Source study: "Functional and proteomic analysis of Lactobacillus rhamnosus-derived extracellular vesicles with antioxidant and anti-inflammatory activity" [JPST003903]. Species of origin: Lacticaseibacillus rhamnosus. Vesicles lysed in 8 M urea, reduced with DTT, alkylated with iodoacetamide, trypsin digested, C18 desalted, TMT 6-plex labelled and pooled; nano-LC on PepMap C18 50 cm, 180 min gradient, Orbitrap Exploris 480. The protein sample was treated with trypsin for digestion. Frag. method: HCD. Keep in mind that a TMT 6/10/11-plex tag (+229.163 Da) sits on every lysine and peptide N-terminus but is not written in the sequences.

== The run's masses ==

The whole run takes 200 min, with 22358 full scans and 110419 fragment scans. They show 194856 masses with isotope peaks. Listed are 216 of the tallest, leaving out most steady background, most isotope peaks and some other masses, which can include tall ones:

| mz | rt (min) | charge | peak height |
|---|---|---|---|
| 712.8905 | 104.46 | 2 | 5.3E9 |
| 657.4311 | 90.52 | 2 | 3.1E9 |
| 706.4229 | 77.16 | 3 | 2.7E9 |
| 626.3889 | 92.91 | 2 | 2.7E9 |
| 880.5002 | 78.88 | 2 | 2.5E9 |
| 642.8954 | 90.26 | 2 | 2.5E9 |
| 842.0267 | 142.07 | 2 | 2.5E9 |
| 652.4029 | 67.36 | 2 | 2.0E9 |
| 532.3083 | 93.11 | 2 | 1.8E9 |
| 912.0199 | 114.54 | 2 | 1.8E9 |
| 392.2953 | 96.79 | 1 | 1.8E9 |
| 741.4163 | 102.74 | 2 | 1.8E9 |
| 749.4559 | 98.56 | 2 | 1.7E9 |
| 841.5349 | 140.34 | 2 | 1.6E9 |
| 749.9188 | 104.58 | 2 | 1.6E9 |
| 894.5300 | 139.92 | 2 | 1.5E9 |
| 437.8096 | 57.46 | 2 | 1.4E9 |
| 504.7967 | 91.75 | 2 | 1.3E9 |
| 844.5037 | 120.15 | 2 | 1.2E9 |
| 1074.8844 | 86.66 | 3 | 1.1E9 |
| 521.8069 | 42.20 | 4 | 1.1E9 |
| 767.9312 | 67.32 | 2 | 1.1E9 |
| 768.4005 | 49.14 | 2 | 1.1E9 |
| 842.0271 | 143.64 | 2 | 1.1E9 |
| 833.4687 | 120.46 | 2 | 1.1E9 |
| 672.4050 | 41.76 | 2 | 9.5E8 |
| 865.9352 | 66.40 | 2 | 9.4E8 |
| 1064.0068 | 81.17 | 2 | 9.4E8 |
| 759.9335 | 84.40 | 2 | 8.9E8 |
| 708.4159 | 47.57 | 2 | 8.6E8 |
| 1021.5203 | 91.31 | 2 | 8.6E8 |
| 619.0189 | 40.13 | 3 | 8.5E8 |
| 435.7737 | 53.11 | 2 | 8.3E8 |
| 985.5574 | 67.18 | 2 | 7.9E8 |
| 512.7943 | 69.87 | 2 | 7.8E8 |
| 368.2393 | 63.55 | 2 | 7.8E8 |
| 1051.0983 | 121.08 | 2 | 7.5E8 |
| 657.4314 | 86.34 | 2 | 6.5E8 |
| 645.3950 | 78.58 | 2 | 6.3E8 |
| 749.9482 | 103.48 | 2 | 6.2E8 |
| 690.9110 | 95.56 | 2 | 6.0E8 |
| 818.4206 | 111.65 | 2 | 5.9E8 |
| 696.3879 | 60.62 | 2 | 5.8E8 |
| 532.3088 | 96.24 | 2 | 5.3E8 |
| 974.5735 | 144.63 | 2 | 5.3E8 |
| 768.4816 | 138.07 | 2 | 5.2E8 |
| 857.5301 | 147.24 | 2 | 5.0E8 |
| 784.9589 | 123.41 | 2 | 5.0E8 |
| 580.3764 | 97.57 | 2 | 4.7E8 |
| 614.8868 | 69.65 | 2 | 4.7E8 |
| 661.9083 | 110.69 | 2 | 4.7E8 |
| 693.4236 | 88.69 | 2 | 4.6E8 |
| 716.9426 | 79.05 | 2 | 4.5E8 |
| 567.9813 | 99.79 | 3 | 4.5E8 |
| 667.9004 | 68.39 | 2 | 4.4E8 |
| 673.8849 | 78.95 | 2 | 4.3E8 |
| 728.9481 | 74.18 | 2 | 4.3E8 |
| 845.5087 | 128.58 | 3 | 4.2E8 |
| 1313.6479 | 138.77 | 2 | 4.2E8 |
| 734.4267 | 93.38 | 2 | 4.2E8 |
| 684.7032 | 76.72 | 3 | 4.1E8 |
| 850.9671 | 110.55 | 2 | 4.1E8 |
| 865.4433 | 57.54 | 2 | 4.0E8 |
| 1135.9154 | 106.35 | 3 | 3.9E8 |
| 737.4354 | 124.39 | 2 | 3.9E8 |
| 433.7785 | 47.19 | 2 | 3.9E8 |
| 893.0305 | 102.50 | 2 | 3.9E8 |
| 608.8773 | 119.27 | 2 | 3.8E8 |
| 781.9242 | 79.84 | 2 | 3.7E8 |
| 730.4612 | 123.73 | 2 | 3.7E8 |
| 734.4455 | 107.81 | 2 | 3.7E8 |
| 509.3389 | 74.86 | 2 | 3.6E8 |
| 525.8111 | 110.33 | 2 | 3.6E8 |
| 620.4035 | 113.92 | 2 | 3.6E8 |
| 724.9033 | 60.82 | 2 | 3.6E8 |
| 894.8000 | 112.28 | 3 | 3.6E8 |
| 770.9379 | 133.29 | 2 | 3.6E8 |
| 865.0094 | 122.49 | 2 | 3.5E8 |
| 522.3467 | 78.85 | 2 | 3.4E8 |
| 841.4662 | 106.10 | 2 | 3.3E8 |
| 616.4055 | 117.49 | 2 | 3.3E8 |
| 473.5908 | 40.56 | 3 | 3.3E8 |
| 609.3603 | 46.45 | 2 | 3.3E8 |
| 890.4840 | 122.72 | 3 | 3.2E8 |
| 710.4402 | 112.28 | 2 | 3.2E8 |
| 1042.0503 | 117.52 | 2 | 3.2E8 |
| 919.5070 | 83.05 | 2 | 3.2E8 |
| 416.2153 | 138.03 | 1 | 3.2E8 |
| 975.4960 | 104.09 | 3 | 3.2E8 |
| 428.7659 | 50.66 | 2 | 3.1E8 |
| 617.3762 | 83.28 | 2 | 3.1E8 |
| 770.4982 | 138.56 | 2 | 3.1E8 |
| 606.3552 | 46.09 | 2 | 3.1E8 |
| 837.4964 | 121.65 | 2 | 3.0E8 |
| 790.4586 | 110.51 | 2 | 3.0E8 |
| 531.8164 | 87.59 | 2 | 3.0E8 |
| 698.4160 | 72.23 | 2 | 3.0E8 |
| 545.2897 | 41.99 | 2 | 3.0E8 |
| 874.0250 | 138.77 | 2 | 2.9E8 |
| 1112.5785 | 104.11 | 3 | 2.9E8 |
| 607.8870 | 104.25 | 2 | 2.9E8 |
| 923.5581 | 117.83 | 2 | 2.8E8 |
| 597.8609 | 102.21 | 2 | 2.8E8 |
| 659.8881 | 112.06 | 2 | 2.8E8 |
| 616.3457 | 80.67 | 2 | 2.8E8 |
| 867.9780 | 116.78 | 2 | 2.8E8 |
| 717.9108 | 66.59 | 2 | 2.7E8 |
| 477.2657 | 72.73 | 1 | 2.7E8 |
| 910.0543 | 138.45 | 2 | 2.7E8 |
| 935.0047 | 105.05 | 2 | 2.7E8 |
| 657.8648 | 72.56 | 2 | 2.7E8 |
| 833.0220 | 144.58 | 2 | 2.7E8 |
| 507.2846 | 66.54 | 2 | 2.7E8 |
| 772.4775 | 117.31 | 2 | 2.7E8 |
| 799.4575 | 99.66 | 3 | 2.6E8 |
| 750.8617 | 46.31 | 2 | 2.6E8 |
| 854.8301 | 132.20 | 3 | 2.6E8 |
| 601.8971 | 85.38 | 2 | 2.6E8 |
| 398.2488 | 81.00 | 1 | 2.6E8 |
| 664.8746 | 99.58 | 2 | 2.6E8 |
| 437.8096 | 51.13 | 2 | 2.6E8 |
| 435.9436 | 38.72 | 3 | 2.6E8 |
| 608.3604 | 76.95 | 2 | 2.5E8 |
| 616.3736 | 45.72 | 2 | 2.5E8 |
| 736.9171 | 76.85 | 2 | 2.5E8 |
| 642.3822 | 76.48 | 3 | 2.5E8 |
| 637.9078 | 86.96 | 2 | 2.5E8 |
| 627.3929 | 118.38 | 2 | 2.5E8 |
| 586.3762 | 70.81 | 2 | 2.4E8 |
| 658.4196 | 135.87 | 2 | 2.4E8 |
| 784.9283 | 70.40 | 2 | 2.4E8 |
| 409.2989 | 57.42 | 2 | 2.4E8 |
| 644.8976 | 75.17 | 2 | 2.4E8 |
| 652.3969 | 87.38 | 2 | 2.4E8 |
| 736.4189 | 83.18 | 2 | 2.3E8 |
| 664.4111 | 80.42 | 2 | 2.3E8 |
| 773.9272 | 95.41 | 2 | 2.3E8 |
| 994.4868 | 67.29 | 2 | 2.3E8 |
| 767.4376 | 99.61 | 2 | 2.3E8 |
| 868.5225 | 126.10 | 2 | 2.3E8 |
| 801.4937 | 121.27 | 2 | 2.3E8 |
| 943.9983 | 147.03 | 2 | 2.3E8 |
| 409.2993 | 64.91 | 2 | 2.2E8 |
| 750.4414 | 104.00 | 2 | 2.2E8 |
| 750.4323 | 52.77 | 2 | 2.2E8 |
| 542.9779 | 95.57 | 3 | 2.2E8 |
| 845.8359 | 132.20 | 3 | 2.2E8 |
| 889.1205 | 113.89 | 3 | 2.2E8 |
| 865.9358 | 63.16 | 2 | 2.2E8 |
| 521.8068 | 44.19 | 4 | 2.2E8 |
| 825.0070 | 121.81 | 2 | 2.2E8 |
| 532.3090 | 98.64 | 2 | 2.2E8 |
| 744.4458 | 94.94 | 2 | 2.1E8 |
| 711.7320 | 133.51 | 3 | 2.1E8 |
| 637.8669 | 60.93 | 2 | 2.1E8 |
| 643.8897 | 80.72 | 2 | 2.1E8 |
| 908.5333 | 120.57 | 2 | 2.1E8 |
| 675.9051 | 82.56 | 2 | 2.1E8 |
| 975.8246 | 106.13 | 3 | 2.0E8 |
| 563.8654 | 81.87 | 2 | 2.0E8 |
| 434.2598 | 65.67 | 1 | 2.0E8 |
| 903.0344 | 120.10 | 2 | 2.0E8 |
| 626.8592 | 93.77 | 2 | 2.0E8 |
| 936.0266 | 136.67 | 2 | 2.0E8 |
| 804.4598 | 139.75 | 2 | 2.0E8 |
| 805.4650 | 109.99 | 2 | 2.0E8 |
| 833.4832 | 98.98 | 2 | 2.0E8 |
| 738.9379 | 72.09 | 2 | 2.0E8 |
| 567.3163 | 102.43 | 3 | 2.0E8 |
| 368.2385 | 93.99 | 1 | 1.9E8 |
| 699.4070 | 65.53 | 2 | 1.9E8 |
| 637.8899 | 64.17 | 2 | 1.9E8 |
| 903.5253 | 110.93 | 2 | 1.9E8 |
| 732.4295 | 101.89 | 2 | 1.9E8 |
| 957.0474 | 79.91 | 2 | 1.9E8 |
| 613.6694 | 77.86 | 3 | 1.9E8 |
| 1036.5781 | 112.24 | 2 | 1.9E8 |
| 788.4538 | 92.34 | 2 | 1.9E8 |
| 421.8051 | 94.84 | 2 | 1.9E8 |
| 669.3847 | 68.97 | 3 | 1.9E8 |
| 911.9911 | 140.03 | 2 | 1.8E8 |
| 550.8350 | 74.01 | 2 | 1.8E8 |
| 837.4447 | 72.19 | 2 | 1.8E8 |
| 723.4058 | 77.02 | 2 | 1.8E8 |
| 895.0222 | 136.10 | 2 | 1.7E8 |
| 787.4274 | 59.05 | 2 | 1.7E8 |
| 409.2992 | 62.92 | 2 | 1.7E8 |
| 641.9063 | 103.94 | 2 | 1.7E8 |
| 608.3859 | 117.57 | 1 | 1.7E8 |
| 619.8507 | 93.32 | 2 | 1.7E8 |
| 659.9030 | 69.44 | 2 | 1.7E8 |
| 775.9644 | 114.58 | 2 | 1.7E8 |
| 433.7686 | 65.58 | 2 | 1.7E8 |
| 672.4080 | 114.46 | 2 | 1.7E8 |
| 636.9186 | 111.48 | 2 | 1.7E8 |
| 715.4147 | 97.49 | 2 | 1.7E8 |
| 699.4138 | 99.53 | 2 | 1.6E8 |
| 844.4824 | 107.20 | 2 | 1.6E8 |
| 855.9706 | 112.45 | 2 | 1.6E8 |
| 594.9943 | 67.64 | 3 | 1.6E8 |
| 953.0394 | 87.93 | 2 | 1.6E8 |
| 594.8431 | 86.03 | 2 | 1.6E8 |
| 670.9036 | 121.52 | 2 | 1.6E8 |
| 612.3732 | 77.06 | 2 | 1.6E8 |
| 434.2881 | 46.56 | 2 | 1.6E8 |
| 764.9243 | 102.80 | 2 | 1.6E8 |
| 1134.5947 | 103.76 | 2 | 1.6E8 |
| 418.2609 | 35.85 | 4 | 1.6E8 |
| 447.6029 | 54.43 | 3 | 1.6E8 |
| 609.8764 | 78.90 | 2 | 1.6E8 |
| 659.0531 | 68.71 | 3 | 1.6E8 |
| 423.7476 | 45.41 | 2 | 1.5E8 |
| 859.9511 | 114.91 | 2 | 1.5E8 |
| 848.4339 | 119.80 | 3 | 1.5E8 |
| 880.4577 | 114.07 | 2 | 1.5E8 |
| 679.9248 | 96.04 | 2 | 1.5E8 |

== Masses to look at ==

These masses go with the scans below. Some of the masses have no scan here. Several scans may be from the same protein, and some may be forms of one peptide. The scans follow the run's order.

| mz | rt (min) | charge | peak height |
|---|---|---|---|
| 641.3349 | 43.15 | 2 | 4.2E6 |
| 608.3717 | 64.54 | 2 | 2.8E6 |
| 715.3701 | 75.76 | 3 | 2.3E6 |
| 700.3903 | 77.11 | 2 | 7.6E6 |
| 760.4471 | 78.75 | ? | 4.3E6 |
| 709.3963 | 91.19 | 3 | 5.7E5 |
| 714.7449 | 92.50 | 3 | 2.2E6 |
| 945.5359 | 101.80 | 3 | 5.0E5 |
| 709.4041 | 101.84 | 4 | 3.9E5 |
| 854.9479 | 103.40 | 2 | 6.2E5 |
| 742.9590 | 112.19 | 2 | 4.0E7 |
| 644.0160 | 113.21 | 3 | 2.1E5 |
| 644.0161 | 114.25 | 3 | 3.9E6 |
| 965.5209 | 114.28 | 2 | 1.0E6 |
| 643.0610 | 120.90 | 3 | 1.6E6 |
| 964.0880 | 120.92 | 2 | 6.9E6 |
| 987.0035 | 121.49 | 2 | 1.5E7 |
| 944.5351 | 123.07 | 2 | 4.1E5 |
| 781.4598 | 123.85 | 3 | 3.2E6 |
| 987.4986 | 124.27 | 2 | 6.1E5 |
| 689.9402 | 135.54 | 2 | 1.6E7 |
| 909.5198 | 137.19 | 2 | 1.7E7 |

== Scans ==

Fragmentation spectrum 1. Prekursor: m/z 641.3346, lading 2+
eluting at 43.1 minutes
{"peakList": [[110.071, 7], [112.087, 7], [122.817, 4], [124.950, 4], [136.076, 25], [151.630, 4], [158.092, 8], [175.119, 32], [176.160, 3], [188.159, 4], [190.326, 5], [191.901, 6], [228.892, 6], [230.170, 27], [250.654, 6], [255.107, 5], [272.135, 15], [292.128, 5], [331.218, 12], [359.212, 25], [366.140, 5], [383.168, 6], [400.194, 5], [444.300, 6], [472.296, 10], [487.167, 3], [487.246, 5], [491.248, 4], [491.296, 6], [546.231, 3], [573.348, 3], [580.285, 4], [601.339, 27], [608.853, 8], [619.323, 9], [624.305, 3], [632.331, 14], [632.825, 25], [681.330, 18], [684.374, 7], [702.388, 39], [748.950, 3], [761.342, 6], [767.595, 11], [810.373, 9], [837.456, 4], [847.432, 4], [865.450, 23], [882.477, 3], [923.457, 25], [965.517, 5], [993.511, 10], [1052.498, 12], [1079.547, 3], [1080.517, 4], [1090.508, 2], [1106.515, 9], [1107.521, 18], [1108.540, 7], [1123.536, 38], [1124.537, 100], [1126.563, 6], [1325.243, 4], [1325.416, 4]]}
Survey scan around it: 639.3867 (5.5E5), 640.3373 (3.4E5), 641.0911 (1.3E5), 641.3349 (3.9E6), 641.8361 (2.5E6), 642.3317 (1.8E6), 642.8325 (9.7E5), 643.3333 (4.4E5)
Labelled peaks: y1 at 175.119 | y4 at 580.285 | y5 at 681.330 | y6 at 810.373 | y7 at 923.457 | b1 at 359.212 | b2 at 472.296 | b3 at 601.339 | b4 at 702.388 | b5 at 865.450 | b6 at 993.511 | y1-17 at 158.092 | y2-17 at 272.135 | y3-17 at 400.194 | b4-18 at 684.374 | b5-18 at 847.432 | a1 at 331.218 | a2 at 444.300 | a3 at 573.348 | a5 at 837.456 | a6 at 965.517 | parent-18^2+ at 632.331 | parent-17^2+ at 632.825 | YQ internal at 292.128 | imm R-17 at 112.087 | imm Y at 136.076 | whole tag at 230.170
ID: ELETYQNR
Confidence in the match: 99%
Protein: Mannitol-1-phosphate 5-dehydrogenase (mtlD, A0AAP8LW84)

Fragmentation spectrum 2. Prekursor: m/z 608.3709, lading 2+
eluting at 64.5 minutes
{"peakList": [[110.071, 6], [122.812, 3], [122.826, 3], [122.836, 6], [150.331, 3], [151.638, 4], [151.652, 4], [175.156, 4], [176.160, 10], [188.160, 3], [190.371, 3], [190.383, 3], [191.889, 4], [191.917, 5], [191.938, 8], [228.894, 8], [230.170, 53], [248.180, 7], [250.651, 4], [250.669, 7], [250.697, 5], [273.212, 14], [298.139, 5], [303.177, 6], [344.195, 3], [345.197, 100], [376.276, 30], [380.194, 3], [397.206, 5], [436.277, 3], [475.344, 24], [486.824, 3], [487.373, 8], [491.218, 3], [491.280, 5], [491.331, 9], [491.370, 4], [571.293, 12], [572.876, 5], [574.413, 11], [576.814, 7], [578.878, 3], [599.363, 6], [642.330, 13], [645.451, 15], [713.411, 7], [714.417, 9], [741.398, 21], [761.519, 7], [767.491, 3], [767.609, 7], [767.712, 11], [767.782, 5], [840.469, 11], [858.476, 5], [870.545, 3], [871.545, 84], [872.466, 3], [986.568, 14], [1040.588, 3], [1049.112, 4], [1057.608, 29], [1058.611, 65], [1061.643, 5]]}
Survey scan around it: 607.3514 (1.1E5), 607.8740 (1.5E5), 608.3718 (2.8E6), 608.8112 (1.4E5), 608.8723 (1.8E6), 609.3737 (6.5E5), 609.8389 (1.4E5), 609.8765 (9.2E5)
Labelled peaks: y1 at 376.276 | y2 at 475.344 | y3 at 574.413 | y4 at 645.451 | y6 at 871.545 | y6^2+ at 436.277 | b1 at 345.197 | b3 at 571.293 | b4 at 642.330 | b5 at 741.398 | b6 at 840.469 | parent-18^2+ at 599.363 | PEA internal at 298.139 | PEAV internal at 397.206 | whole tag at 230.170
ID: DPEAVVK
Confidence in the match: 99%
Protein: Mannitol-1-phosphate 5-dehydrogenase (mtlD, A0AAP8LW84)

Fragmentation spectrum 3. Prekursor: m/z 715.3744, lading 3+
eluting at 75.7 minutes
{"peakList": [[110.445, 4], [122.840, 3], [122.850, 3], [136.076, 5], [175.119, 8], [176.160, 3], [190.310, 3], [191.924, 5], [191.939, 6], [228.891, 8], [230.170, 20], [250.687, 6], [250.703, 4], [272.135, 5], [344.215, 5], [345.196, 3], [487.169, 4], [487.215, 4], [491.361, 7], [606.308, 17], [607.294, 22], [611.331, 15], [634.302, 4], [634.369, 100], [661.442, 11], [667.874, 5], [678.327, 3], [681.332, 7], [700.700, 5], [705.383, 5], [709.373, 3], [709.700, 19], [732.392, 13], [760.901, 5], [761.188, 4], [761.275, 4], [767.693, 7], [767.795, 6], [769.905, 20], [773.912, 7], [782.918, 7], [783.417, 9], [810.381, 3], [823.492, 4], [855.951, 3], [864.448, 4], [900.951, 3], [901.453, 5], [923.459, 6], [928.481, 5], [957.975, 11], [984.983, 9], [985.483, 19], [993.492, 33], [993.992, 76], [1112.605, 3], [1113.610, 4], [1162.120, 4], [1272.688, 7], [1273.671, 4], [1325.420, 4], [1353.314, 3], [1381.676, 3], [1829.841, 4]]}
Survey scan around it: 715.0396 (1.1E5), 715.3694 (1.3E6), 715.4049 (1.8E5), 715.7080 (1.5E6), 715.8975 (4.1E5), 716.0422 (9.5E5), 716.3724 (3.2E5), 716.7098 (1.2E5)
Against scan 1, the neutral mass is about 862.45 Da heavier. Shared peaks include that scan's y1, y5, y6 and y7.
Labelled peaks: y1 at 175.119 | y5 at 681.332 | y6 at 810.381 | y7 at 923.459 | y9^2+ at 705.383 | y10^2+ at 769.905 | y12^2+ at 900.951 | b1 at 344.215 | b3 at 606.308 | b6^2+ at 611.331 | b7^2+ at 667.874 | b8^2+ at 732.392 | b9^2+ at 782.918 | b10^2+ at 864.448 | b11^2+ at 928.481 | y2-17 at 272.135 | y10-18^2+ at 760.901 | b9-18^2+ at 773.912 | parent-18^3+ at 709.373 | parent-17^3+ at 709.700 | imm Y at 136.076 | whole tag at 230.170 | b9^2+ M+1 at 783.417 | y12^2+ M+1 at 901.453
ID: NFDEKELETYQNR
Confidence in the match: 99%
Protein: Mannitol-1-phosphate 5-dehydrogenase (mtlD, A0AAP8LW84)

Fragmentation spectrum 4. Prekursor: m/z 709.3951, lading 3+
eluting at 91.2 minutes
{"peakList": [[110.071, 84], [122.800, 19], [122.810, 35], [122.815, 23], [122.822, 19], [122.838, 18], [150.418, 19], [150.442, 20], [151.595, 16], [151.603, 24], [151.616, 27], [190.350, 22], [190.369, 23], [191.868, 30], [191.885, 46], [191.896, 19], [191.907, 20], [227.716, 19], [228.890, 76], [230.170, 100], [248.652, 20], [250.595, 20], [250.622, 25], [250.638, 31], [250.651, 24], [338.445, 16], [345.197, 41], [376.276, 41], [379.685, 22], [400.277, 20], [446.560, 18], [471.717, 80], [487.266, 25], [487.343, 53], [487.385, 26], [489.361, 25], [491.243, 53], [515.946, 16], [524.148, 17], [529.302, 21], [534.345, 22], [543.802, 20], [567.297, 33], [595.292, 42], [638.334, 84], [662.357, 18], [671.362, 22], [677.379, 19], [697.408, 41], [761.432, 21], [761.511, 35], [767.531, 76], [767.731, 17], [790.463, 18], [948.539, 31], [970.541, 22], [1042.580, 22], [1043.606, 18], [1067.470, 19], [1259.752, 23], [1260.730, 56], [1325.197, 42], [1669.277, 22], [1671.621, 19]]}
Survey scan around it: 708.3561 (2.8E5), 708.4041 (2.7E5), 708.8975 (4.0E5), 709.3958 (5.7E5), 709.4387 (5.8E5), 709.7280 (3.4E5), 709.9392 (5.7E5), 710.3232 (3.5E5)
Labelled peaks: y1 at 376.276 | y3 at 534.345 | y4 at 697.408 | y7 at 970.541 | b5 at 790.463 | b7 at 948.539 | imm H at 110.071 | whole tag at 230.170
ID: LFSVNTGHATTAYTGK
Confidence in the match: 65%
Protein: Mannitol-1-phosphate 5-dehydrogenase (mtlD, A0AAP8LW84), if the peptide is right

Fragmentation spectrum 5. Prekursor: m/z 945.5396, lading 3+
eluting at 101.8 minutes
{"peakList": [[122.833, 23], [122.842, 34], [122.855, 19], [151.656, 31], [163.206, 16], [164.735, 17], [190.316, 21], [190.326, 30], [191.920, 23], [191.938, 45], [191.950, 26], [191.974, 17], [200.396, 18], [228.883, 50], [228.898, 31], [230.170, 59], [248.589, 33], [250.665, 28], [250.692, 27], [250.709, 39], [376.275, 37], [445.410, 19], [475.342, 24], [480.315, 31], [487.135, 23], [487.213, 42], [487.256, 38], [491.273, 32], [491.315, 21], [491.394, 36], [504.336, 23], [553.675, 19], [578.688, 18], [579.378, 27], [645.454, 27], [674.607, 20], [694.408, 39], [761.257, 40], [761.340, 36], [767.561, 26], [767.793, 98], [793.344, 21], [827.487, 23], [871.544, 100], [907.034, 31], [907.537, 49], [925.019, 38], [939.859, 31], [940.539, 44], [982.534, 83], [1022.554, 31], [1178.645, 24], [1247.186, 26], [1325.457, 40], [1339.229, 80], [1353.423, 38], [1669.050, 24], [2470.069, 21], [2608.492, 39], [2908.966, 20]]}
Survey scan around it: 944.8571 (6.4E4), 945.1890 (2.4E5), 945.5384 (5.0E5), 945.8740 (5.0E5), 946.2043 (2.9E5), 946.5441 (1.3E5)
Against scan 2, this peptide measures about 1618.87 Da heavier. Recurring here: that scan's y1, y2, y4 and y6.
Labelled peaks: y1 at 376.275 | y2 at 475.342 | y4 at 645.454 | y6 at 871.544 | y13^2+ at 907.034 | b2 at 480.315 | b3 at 579.378 | b4 at 694.408 | b7 at 1022.554 | b13^2+ at 925.019 | b14^2+ at 982.534 | parent-17^3+ at 939.859 | whole tag at 230.170 | y13^2+ M+1 at 907.537
ID: IHVDNVDGLNNAKDPEAVVK
Confidence in the match: 99%
Protein: Mannitol-1-phosphate 5-dehydrogenase (mtlD, A0AAP8LW84)

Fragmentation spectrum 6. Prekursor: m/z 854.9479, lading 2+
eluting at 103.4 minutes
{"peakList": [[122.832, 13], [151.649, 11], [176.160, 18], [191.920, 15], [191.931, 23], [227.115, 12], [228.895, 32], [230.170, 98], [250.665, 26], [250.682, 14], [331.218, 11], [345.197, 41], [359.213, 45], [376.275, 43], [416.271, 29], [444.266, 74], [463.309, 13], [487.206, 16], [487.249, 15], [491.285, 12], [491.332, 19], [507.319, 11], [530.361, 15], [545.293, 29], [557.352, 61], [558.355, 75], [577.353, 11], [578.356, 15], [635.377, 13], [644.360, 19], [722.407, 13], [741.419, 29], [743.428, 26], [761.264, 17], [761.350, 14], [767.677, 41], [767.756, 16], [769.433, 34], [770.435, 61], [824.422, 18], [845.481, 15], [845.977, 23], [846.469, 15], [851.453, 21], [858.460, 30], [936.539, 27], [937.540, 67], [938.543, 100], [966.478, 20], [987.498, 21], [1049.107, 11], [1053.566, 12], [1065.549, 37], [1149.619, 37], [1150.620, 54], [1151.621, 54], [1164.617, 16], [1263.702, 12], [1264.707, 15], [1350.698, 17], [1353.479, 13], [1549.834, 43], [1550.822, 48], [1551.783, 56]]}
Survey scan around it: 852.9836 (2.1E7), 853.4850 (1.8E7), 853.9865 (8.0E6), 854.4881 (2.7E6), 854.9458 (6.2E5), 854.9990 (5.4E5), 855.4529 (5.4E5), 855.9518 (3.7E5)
Labelled peaks: y1 at 376.275 | y2 at 507.319 | y3 at 635.377 | y4 at 722.407 | y5 at 851.453 | y6 at 966.478 | y7 at 1065.549 | y8 at 1164.617 | y9 at 1350.698 | b1 at 359.213 | b2 at 545.293 | b3 at 644.360 | b4 at 743.428 | b5 at 858.460 | b6 at 987.498 | a1 at 331.218 | whole tag at 230.170
ID: EWVVDESQMK
Confidence in the match: 90%
Protein: Mannitol-1-phosphate 5-dehydrogenase (mtlD, A0AAP8LW84)

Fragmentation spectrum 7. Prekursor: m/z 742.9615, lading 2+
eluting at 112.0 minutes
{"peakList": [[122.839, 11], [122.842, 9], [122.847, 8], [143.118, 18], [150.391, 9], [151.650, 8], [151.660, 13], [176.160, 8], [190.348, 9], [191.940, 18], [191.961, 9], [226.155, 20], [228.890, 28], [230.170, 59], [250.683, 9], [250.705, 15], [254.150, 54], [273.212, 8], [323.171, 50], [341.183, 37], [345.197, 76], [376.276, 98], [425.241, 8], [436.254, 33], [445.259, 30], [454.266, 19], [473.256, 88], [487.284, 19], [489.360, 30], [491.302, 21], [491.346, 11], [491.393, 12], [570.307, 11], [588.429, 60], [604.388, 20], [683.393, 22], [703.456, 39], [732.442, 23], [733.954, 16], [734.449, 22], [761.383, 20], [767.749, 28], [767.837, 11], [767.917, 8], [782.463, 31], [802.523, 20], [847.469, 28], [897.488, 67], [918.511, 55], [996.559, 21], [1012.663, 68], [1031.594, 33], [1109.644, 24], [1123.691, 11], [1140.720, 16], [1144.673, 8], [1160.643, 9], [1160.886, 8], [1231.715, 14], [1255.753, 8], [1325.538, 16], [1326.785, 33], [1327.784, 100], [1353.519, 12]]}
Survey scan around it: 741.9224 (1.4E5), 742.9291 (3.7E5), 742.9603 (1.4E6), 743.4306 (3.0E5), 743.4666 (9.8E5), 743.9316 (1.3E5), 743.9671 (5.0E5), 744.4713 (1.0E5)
Labelled peaks: y1 at 376.276 | y2 at 489.360 | y3 at 588.429 | y4 at 703.456 | y5 at 802.523 | y7 at 1012.663 | y8 at 1140.720 | b1 at 345.197 | b2 at 473.256 | b3 at 570.307 | b4 at 683.393 | b5 at 782.463 | b6 at 897.488 | b7 at 996.559 | b8 at 1109.644 | y8-17 at 1123.691 | a2 at 445.259 | parent-18^2+ at 733.954 | parent-17^2+ at 734.449 | PLVD internal at 425.241 | whole tag at 230.170
ID: DQPLVDVIK
Confidence in the match: 99%
Protein: Mannitol-1-phosphate 5-dehydrogenase (mtlD, A0AAP8LW84)

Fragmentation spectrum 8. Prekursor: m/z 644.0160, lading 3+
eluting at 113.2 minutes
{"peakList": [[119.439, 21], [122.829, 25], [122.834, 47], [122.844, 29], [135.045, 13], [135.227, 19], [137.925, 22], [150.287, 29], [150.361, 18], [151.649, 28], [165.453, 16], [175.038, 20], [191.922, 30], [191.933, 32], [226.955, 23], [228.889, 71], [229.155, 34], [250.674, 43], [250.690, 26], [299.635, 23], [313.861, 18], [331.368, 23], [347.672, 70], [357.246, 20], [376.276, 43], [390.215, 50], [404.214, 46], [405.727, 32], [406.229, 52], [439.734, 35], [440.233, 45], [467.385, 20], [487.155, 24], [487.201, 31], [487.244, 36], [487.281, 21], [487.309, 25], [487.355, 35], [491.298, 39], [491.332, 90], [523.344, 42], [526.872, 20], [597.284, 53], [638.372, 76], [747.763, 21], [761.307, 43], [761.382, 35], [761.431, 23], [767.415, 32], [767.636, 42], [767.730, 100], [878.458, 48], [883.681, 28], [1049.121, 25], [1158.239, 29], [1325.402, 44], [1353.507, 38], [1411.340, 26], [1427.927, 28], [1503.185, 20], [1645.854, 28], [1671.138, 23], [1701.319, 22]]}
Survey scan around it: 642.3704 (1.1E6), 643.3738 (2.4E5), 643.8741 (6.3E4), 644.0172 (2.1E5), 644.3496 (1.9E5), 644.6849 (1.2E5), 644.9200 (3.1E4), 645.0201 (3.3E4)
Labelled peaks: y1 at 376.276 | y2 at 523.344 | y3 at 638.372 | y4 at 767.415 | b3 at 597.284 | b4^2+ at 347.672 | b5^2+ at 404.214 | b6 at 878.458 | b6^2+ at 439.734
ID: HDDPLAVSVEDFK
Confidence in the match: 99%
Protein: Mannitol-1-phosphate 5-dehydrogenase (mtlD, A0AAP8LW84)

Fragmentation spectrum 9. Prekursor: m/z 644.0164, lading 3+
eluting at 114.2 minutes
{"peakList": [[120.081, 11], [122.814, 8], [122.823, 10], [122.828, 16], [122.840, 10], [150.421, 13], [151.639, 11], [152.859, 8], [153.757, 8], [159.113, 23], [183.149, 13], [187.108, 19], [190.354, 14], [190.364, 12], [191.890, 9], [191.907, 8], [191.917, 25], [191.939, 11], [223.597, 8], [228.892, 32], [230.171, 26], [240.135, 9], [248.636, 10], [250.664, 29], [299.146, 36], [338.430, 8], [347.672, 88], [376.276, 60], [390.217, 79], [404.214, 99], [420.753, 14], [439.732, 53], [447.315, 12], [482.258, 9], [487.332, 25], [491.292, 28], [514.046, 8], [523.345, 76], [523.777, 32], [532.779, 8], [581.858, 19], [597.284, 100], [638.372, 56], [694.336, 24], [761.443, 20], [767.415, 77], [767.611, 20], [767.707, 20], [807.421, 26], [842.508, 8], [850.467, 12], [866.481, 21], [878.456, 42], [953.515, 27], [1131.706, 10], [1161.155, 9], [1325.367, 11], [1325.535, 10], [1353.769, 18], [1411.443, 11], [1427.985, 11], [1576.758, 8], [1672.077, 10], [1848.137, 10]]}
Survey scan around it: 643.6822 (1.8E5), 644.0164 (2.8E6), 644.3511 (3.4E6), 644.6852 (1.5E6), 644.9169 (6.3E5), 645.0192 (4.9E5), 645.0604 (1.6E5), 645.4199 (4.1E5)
Same precursor as scan 8. The peaks in common include that scan's b4^2+, b5^2+, b6, b6^2+, y1, y2, y3 and y4.
Labelled peaks: y1 at 376.276 | y2 at 523.345 | y3 at 638.372 | y4 at 767.415 | y5 at 866.481 | y6 at 953.515 | b2 at 482.258 | b3 at 597.284 | b3^2+ at 299.146 | b4 at 694.336 | b4^2+ at 347.672 | b5 at 807.421 | b5^2+ at 404.214 | b6 at 878.456 | b6^2+ at 439.732 | b8^2+ at 532.779 | b8-18^2+ at 523.777 | a6 at 850.467 | VS-28 internal at 159.113 | VS internal at 187.108 | imm F at 120.081 | whole tag at 230.171
ID: HDDPLAVSVEDFK
Confidence in the match: 99%
Protein: Mannitol-1-phosphate 5-dehydrogenase (mtlD, A0AAP8LW84)

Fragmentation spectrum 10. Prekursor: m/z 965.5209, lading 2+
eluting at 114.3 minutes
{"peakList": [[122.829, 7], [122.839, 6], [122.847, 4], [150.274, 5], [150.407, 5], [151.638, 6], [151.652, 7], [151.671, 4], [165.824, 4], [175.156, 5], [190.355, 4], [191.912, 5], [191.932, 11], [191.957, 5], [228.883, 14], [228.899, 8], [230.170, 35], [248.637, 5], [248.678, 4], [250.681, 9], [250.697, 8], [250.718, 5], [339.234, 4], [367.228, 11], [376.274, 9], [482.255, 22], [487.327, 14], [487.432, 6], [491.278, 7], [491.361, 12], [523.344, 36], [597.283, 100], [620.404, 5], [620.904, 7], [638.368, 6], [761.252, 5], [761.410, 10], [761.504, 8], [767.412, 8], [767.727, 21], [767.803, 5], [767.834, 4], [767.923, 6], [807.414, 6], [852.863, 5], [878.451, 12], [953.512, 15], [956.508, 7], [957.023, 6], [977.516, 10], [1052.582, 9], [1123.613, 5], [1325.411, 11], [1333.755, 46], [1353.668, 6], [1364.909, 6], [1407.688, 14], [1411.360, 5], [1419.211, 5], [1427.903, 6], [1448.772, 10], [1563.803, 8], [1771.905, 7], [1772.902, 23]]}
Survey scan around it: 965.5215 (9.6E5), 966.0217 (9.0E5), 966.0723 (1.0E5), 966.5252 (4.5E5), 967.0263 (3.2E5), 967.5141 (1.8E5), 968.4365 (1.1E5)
Same neutral mass as scan 9, at another charge and at about the same time. The peaks in common include scan 9's b3, b5, b6, y1, y2, y3, y4 and y6.
Labelled peaks: y1 at 376.274 | y2 at 523.344 | y3 at 638.368 | y4 at 767.412 | y6 at 953.512 | y7 at 1052.582 | y8 at 1123.613 | y10 at 1333.755 | y11 at 1448.772 | y12 at 1563.803 | b1 at 367.228 | b2 at 482.255 | b3 at 597.283 | b5 at 807.414 | b6 at 878.451 | b7 at 977.516 | b11 at 1407.688 | a1 at 339.234 | parent-18^2+ at 956.508 | whole tag at 230.170
ID: HDDPLAVSVEDFK
Confidence in the match: 99%
Protein: Mannitol-1-phosphate 5-dehydrogenase (mtlD, A0AAP8LW84)

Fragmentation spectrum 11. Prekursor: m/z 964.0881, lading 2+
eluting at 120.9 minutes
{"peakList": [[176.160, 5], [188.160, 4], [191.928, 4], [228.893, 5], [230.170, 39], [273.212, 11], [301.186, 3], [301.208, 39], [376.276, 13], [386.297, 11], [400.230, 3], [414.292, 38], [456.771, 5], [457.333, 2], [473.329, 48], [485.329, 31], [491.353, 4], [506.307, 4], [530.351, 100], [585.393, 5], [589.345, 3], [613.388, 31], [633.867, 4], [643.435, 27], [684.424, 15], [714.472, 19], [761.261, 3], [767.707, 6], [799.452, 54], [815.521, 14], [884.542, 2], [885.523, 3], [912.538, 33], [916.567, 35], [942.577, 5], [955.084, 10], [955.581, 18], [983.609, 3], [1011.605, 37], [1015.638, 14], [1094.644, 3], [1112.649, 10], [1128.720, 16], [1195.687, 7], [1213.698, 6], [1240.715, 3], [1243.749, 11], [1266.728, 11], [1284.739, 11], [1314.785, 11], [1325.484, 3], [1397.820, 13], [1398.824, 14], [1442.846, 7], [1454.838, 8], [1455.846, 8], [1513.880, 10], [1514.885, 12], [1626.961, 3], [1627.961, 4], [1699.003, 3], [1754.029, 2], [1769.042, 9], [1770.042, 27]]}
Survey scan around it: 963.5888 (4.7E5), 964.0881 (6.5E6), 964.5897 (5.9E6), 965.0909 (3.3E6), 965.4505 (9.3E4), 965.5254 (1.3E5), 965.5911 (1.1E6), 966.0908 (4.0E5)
Labelled peaks: y1 at 376.276 | y2 at 473.329 | y3 at 530.351 | y4 at 643.435 | y5 at 714.472 | y6 at 815.521 | y7 at 916.567 | y8 at 1015.638 | y9 at 1128.720 | y10 at 1243.749 | y11 at 1314.785 | y12 at 1442.846 | y13 at 1513.880 | y14 at 1626.961 | b1 at 301.208 | b2 at 414.292 | b3 at 485.329 | b4 at 613.388 | b5 at 684.424 | b6 at 799.452 | b7 at 912.538 | b8 at 1011.605 | b9 at 1112.649 | b10 at 1213.698 | b11 at 1284.739 | b12 at 1397.820 | b13 at 1454.838 | b9-18 at 1094.644 | b10-18 at 1195.687 | b11-18 at 1266.728 | a1 at 273.212 | a2 at 386.297 | a3 at 457.333 | a4 at 585.393 | a7 at 884.542 | a8 at 983.609 | parent-18^2+ at 955.084 | parent-17^2+ at 955.581 | whole tag at 230.170 | b12 M+1 at 1398.824 | b13 M+1 at 1455.846 | y13 M+1 at 1514.885 | y14 M+1 at 1627.961
ID: AIAQADLVTTAIGPK
Confidence in the match: 99%
Protein: Mannitol-1-phosphate 5-dehydrogenase (mtlD, A0AAP8LW84)

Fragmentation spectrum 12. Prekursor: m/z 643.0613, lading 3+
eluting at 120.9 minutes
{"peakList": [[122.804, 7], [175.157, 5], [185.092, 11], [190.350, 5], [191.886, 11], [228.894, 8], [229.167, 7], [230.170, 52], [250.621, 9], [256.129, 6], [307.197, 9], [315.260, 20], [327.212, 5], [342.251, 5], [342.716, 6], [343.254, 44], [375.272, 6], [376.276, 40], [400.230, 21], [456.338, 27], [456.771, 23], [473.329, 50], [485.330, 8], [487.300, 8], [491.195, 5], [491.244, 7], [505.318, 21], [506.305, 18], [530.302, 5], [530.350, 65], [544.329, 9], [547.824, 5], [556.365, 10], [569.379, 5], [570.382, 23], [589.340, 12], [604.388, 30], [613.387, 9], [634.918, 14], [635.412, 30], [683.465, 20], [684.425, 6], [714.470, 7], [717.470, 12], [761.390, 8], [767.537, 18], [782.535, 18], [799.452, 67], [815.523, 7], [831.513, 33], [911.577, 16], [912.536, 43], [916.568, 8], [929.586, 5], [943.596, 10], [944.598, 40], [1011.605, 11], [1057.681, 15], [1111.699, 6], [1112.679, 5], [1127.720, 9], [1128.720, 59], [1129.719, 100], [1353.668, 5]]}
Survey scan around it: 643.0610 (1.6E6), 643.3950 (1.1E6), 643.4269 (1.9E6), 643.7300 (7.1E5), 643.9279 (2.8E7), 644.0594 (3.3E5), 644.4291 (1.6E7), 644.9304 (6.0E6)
The same neutral mass as scan 11, in a different charge state and at about the same time. Shared peaks include that scan's b8, y1, y2, y3, y5, y6, y7 and y9.
Labelled peaks: y1 at 376.276 | y2 at 473.329 | y3 at 530.350 | y5 at 714.470 | y6 at 815.523 | y7 at 916.568 | y9 at 1128.720 | b3 at 485.330 | b4 at 613.387 | b5 at 684.425 | b6 at 799.452 | b7 at 912.536 | b8 at 1011.605 | y9-17 at 1111.699 | whole tag at 230.170
ID: AIAQADLVTTAIGPK
Confidence in the match: 98%
Protein: Mannitol-1-phosphate 5-dehydrogenase (mtlD, A0AAP8LW84)
Further peaks fit a co-eluting peptide: LLNIVEK, charge 2, m/z 643.93; its peaks: b2 at 456.338 | y2 at 505.318 | b3 at 570.382 | y3 at 604.388 | b4 at 683.465 | y4 at 717.470 | b5 at 782.535 | y5 at 831.513 | b6 at 911.577 | y6 at 944.598

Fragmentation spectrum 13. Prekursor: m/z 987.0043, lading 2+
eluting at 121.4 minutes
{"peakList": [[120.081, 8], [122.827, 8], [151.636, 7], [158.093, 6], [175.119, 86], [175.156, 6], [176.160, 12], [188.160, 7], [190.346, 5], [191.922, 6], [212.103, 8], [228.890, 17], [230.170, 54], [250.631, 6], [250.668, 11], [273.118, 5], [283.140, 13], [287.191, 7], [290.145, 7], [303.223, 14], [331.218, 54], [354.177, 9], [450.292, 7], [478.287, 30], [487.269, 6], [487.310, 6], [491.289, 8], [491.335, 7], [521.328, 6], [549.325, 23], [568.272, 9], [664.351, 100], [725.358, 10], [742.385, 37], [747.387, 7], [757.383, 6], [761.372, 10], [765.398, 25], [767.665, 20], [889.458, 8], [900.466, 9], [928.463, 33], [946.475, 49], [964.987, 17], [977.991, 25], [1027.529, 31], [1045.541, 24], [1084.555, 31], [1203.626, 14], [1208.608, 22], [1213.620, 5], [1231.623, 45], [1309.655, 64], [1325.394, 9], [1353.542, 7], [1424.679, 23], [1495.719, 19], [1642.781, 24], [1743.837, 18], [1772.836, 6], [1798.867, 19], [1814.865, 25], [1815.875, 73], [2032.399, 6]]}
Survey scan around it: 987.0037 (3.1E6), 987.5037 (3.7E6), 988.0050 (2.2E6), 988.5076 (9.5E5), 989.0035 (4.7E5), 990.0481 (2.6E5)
Labelled peaks: y1 at 175.119 | y2 at 290.145 | y7 at 742.385 | y8 at 889.458 | y9 at 946.475 | y10 at 1045.541 | y11 at 1208.608 | y12 at 1309.655 | y13 at 1424.679 | y14 at 1495.719 | y15 at 1642.781 | b1 at 331.218 | b2 at 478.287 | b3 at 549.325 | b4 at 664.351 | b5 at 765.398 | b6 at 928.463 | b7 at 1027.529 | b8 at 1084.555 | b9 at 1231.623 | y1-17 at 158.093 | y2-17 at 273.118 | y7-17 at 725.358 | b5-18 at 747.387 | b9-18 at 1213.620 | a1 at 303.223 | a2 at 450.292 | a3 at 521.328 | a6 at 900.466 | a9 at 1203.626 | parent-18^2+ at 977.991 | PN internal at 212.103 | PNA internal at 283.140 | PNAA internal at 354.177 | PNAAVD internal at 568.272 | imm F at 120.081 | whole tag at 230.170
ID: TFADTYVGFPNAAVDR
Confidence in the match: 99%
Protein: Mannitol-1-phosphate 5-dehydrogenase (mtlD, A0AAP8LW84)

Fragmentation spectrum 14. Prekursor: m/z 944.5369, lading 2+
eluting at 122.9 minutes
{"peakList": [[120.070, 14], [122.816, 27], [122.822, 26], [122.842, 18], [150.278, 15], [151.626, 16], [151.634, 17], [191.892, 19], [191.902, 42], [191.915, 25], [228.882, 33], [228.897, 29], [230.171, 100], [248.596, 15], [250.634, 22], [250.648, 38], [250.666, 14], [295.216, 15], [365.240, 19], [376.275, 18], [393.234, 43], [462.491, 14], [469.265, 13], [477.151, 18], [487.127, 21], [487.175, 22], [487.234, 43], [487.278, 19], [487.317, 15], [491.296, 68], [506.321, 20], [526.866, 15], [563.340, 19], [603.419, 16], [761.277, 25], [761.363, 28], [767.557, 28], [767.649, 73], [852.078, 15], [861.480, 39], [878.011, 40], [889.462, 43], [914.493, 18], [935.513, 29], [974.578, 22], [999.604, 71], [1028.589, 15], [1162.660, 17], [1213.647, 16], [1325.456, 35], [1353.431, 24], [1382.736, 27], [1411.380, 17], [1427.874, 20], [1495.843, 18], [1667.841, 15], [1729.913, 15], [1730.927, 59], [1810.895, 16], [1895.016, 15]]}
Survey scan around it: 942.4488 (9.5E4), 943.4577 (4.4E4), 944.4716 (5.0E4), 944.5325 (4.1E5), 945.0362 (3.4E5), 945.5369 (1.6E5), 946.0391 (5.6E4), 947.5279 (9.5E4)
Labelled peaks: y2 at 491.296 | y6 at 861.480 | y7 at 974.578 | y9 at 1162.660 | y11 at 1382.736 | y12 at 1495.843 | b1 at 393.234 | b2 at 506.321 | b3 at 563.340 | b6 at 914.493 | b9 at 1213.647 | b12^2+ at 878.011 | a1 at 365.240 | parent-18^2+ at 935.513 | whole tag at 230.171
ID: YLGYSTIGEAIKD
Confidence in the match: 90%
Protein: Mannitol-1-phosphate 5-dehydrogenase (mtlD, A0AAP8LW84)

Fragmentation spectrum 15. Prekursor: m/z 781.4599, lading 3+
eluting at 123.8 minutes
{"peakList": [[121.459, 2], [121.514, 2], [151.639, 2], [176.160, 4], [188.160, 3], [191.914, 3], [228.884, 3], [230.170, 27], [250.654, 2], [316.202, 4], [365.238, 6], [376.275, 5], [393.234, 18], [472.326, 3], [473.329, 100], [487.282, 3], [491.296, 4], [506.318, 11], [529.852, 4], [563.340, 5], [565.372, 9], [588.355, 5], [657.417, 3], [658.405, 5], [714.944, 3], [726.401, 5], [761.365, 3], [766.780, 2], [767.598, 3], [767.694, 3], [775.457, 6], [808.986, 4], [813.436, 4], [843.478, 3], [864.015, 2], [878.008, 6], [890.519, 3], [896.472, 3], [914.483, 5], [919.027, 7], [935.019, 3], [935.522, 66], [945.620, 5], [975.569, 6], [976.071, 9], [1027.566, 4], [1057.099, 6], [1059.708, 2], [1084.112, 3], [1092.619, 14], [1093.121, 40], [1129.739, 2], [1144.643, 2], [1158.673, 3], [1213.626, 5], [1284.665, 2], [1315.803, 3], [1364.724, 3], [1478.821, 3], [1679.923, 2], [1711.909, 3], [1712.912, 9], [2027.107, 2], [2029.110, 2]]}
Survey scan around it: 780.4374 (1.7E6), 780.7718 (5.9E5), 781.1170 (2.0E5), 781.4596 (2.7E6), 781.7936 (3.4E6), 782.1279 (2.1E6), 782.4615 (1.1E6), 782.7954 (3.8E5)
Against scan 14, the neutral mass is about 454.30 Da heavier. The peaks in common include that scan's b1, b2, b3, b6, b9 and b12^2+. Shifted by that mass: scan 14's y6 to 1315.803 (y8 here).
Labelled peaks: y1 at 376.275 | y2 at 473.329 | y3 at 588.355 | y4 at 945.620 | y5^2+ at 529.852 | y6 at 1129.739 | y6^2+ at 565.372 | y8 at 1315.803 | y8^2+ at 658.405 | y9^2+ at 714.944 | y11^2+ at 808.986 | y12^2+ at 890.519 | y13^2+ at 919.027 | y14^2+ at 975.569 | b1 at 393.234 | b2 at 506.318 | b3 at 563.340 | b4 at 726.401 | b5 at 813.436 | b6 at 914.483 | b7 at 1027.566 | b9 at 1213.626 | b10 at 1284.665 | b12^2+ at 878.008 | b13^2+ at 935.522 | b6-18 at 896.472 | a1 at 365.238 | parent-18^3+ at 775.457 | AIKD internal at 657.417 | whole tag at 230.170 | y14^2+ M+1 at 976.071
ID: YLGYSTIGEAIKDPK
Confidence in the match: 99%
Protein: Mannitol-1-phosphate 5-dehydrogenase (mtlD, A0AAP8LW84)

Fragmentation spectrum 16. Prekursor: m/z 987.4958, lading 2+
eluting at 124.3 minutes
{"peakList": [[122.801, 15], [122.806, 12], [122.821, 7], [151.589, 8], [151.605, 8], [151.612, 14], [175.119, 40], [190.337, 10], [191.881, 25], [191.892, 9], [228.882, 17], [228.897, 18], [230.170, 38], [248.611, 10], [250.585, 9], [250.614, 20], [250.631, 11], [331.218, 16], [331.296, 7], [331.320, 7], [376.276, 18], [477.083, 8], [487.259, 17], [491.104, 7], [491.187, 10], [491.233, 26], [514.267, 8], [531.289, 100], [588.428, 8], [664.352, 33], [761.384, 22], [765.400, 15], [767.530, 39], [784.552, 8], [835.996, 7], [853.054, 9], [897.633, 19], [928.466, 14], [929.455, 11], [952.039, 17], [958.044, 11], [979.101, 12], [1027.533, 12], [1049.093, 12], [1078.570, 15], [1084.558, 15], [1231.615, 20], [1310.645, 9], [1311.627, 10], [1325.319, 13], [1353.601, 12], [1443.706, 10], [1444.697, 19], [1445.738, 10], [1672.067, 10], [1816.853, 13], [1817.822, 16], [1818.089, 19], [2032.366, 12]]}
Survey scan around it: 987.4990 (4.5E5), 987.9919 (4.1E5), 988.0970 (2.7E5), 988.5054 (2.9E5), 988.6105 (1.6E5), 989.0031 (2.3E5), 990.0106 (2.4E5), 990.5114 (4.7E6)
Compared with scan 13, the neutral mass is about 0.98 Da heavier. The peaks in common include scan 13's b1, b4, b5, b6, b7, b8, b9 and y1. Moved by the same mass: scan 13's y12 to 1310.645.
Labelled peaks: y1 at 175.119 | y5 at 531.289 | y12 at 1310.645 | b1 at 331.218 | b4 at 664.352 | b5 at 765.400 | b6 at 928.466 | b7 at 1027.533 | b8 at 1084.558 | b9 at 1231.615 | b11 at 1443.706 | y5-17 at 514.267 | y9-18 at 929.455 | whole tag at 230.170
ID: TFADTYVGFPN(deam)AAVDR
Confidence in the match: 90%
Protein: Mannitol-1-phosphate 5-dehydrogenase (mtlD, A0AAP8LW84)

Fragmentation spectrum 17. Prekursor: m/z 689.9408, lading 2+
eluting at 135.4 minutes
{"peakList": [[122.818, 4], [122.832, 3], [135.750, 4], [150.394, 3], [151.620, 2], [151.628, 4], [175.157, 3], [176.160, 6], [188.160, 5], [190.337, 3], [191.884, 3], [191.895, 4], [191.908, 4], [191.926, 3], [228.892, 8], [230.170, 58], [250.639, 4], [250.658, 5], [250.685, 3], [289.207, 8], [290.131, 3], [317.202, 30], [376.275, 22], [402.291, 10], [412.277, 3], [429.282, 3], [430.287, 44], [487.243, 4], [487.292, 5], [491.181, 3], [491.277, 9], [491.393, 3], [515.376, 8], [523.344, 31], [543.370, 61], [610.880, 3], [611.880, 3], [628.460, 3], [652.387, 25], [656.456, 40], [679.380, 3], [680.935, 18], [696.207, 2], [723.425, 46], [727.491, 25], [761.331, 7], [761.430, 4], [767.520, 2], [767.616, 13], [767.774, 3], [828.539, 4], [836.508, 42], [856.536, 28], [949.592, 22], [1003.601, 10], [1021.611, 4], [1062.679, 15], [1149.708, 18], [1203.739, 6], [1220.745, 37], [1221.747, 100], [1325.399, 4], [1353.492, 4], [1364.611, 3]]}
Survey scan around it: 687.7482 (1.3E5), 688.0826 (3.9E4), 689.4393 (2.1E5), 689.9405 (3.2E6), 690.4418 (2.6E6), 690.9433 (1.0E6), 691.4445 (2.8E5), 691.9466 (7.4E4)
Labelled peaks: y1 at 376.275 | y2 at 523.344 | y3 at 652.387 | y4 at 723.425 | y5 at 836.508 | y6 at 949.592 | y7 at 1062.679 | b1 at 317.202 | b2 at 430.287 | b3 at 543.370 | b4 at 656.456 | b5 at 727.491 | b6 at 856.536 | b7 at 1003.601 | b2-18 at 412.277 | a1 at 289.207 | a2 at 402.291 | a3 at 515.376 | a4 at 628.460 | a6 at 828.539 | parent-18^2+ at 680.935 | whole tag at 230.170
ID: SLLLAEFK
Confidence in the match: 99%
Protein: Mannitol-1-phosphate 5-dehydrogenase (mtlD, A0AAP8LW84)

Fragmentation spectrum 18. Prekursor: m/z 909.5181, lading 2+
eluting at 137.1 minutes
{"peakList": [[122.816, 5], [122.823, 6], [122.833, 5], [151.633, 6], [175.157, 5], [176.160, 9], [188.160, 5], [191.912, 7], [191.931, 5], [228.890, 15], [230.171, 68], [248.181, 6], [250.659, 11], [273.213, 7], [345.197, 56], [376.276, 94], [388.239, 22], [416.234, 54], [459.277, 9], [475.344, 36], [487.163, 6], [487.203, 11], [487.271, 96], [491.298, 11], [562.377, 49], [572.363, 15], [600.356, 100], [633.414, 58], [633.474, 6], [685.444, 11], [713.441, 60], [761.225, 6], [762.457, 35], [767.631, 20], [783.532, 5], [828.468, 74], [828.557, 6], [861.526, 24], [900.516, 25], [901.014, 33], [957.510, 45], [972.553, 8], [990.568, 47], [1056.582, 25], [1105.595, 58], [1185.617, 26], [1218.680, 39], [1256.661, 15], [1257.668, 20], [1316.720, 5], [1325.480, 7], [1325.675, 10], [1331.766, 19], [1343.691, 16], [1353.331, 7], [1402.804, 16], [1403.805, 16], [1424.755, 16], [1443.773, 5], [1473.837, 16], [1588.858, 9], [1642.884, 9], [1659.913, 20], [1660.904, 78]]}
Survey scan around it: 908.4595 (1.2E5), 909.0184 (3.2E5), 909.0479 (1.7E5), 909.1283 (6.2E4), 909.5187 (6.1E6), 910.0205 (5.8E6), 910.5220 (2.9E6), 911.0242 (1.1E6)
Labelled peaks: y1 at 376.276 | y2 at 475.344 | y3 at 562.377 | y4 at 633.414 | y5 at 762.457 | y6 at 861.526 | y7 at 990.568 | y8 at 1105.595 | y9 at 1218.680 | y10 at 1331.766 | y11 at 1402.804 | y12 at 1473.837 | b1 at 345.197 | b2 at 416.234 | b3 at 487.271 | b4 at 600.356 | b5 at 713.441 | b6 at 828.468 | b7 at 957.510 | b8 at 1056.582 | b9 at 1185.617 | b10 at 1256.661 | b11 at 1343.691 | y7-18 at 972.553 | b11-18 at 1325.675 | b12-18 at 1424.755 | a2 at 388.239 | a3 at 459.277 | a4 at 572.363 | a5 at 685.444 | parent-18^2+ at 900.516 | whole tag at 230.171 | parent-18^2+ M+1 at 901.014 | b10 M+1 at 1257.668 | y11 M+1 at 1403.805
ID: DAALIDEVEASVK
Confidence in the match: 99%
Protein: Mannitol-1-phosphate 5-dehydrogenase (mtlD, A0AAP8LW84)

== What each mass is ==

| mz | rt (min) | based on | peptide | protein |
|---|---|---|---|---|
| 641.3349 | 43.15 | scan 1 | ELETYQNR | mtlD |
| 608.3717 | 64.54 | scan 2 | DPEAVVK | mtlD |
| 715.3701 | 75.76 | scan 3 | NFDEKELETYQNR | mtlD |
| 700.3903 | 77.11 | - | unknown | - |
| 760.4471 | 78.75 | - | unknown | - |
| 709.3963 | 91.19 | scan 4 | LFSVNTGHATTAYTGK (uncertain) | mtlD, if the peptide is right |
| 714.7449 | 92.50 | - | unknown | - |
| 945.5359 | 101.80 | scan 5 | IHVDNVDGLNNAKDPEAVVK | mtlD |
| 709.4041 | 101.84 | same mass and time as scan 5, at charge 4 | IHVDNVDGLNNAKDPEAVVK | mtlD |
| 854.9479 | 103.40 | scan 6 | EWVVDESQMK | mtlD |
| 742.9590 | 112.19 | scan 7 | DQPLVDVIK | mtlD |
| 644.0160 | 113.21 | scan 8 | HDDPLAVSVEDFK | mtlD |
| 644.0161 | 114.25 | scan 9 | HDDPLAVSVEDFK | mtlD |
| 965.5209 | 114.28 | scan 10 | HDDPLAVSVEDFK | mtlD |
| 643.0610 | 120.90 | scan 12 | AIAQADLVTTAIGPK | mtlD |
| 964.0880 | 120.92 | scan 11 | AIAQADLVTTAIGPK | mtlD |
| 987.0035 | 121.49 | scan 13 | TFADTYVGFPNAAVDR | mtlD |
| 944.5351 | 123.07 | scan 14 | YLGYSTIGEAIKD | mtlD |
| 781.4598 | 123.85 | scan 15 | YLGYSTIGEAIKDPK | mtlD |
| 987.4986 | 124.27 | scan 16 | TFADTYVGFPN(deam)AAVDR | mtlD |
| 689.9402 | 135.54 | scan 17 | SLLLAEFK | mtlD |
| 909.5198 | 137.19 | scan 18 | DAALIDEVEASVK | mtlD |

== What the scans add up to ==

- Scans 1, 2, 3, 5, 6, 7, 8, 9, 10, 11, 12, 13, 14, 15, 16, 17 and 18: 13 peptides of Mannitol-1-phosphate 5-dehydrogenase (mtlD, A0AAP8LW84). These scans cover residues 59-93, 147-162, 169-191, 230-244, 258-278, 353-361 and 368-380 of its 384 residues. Scan 4 may belong here too.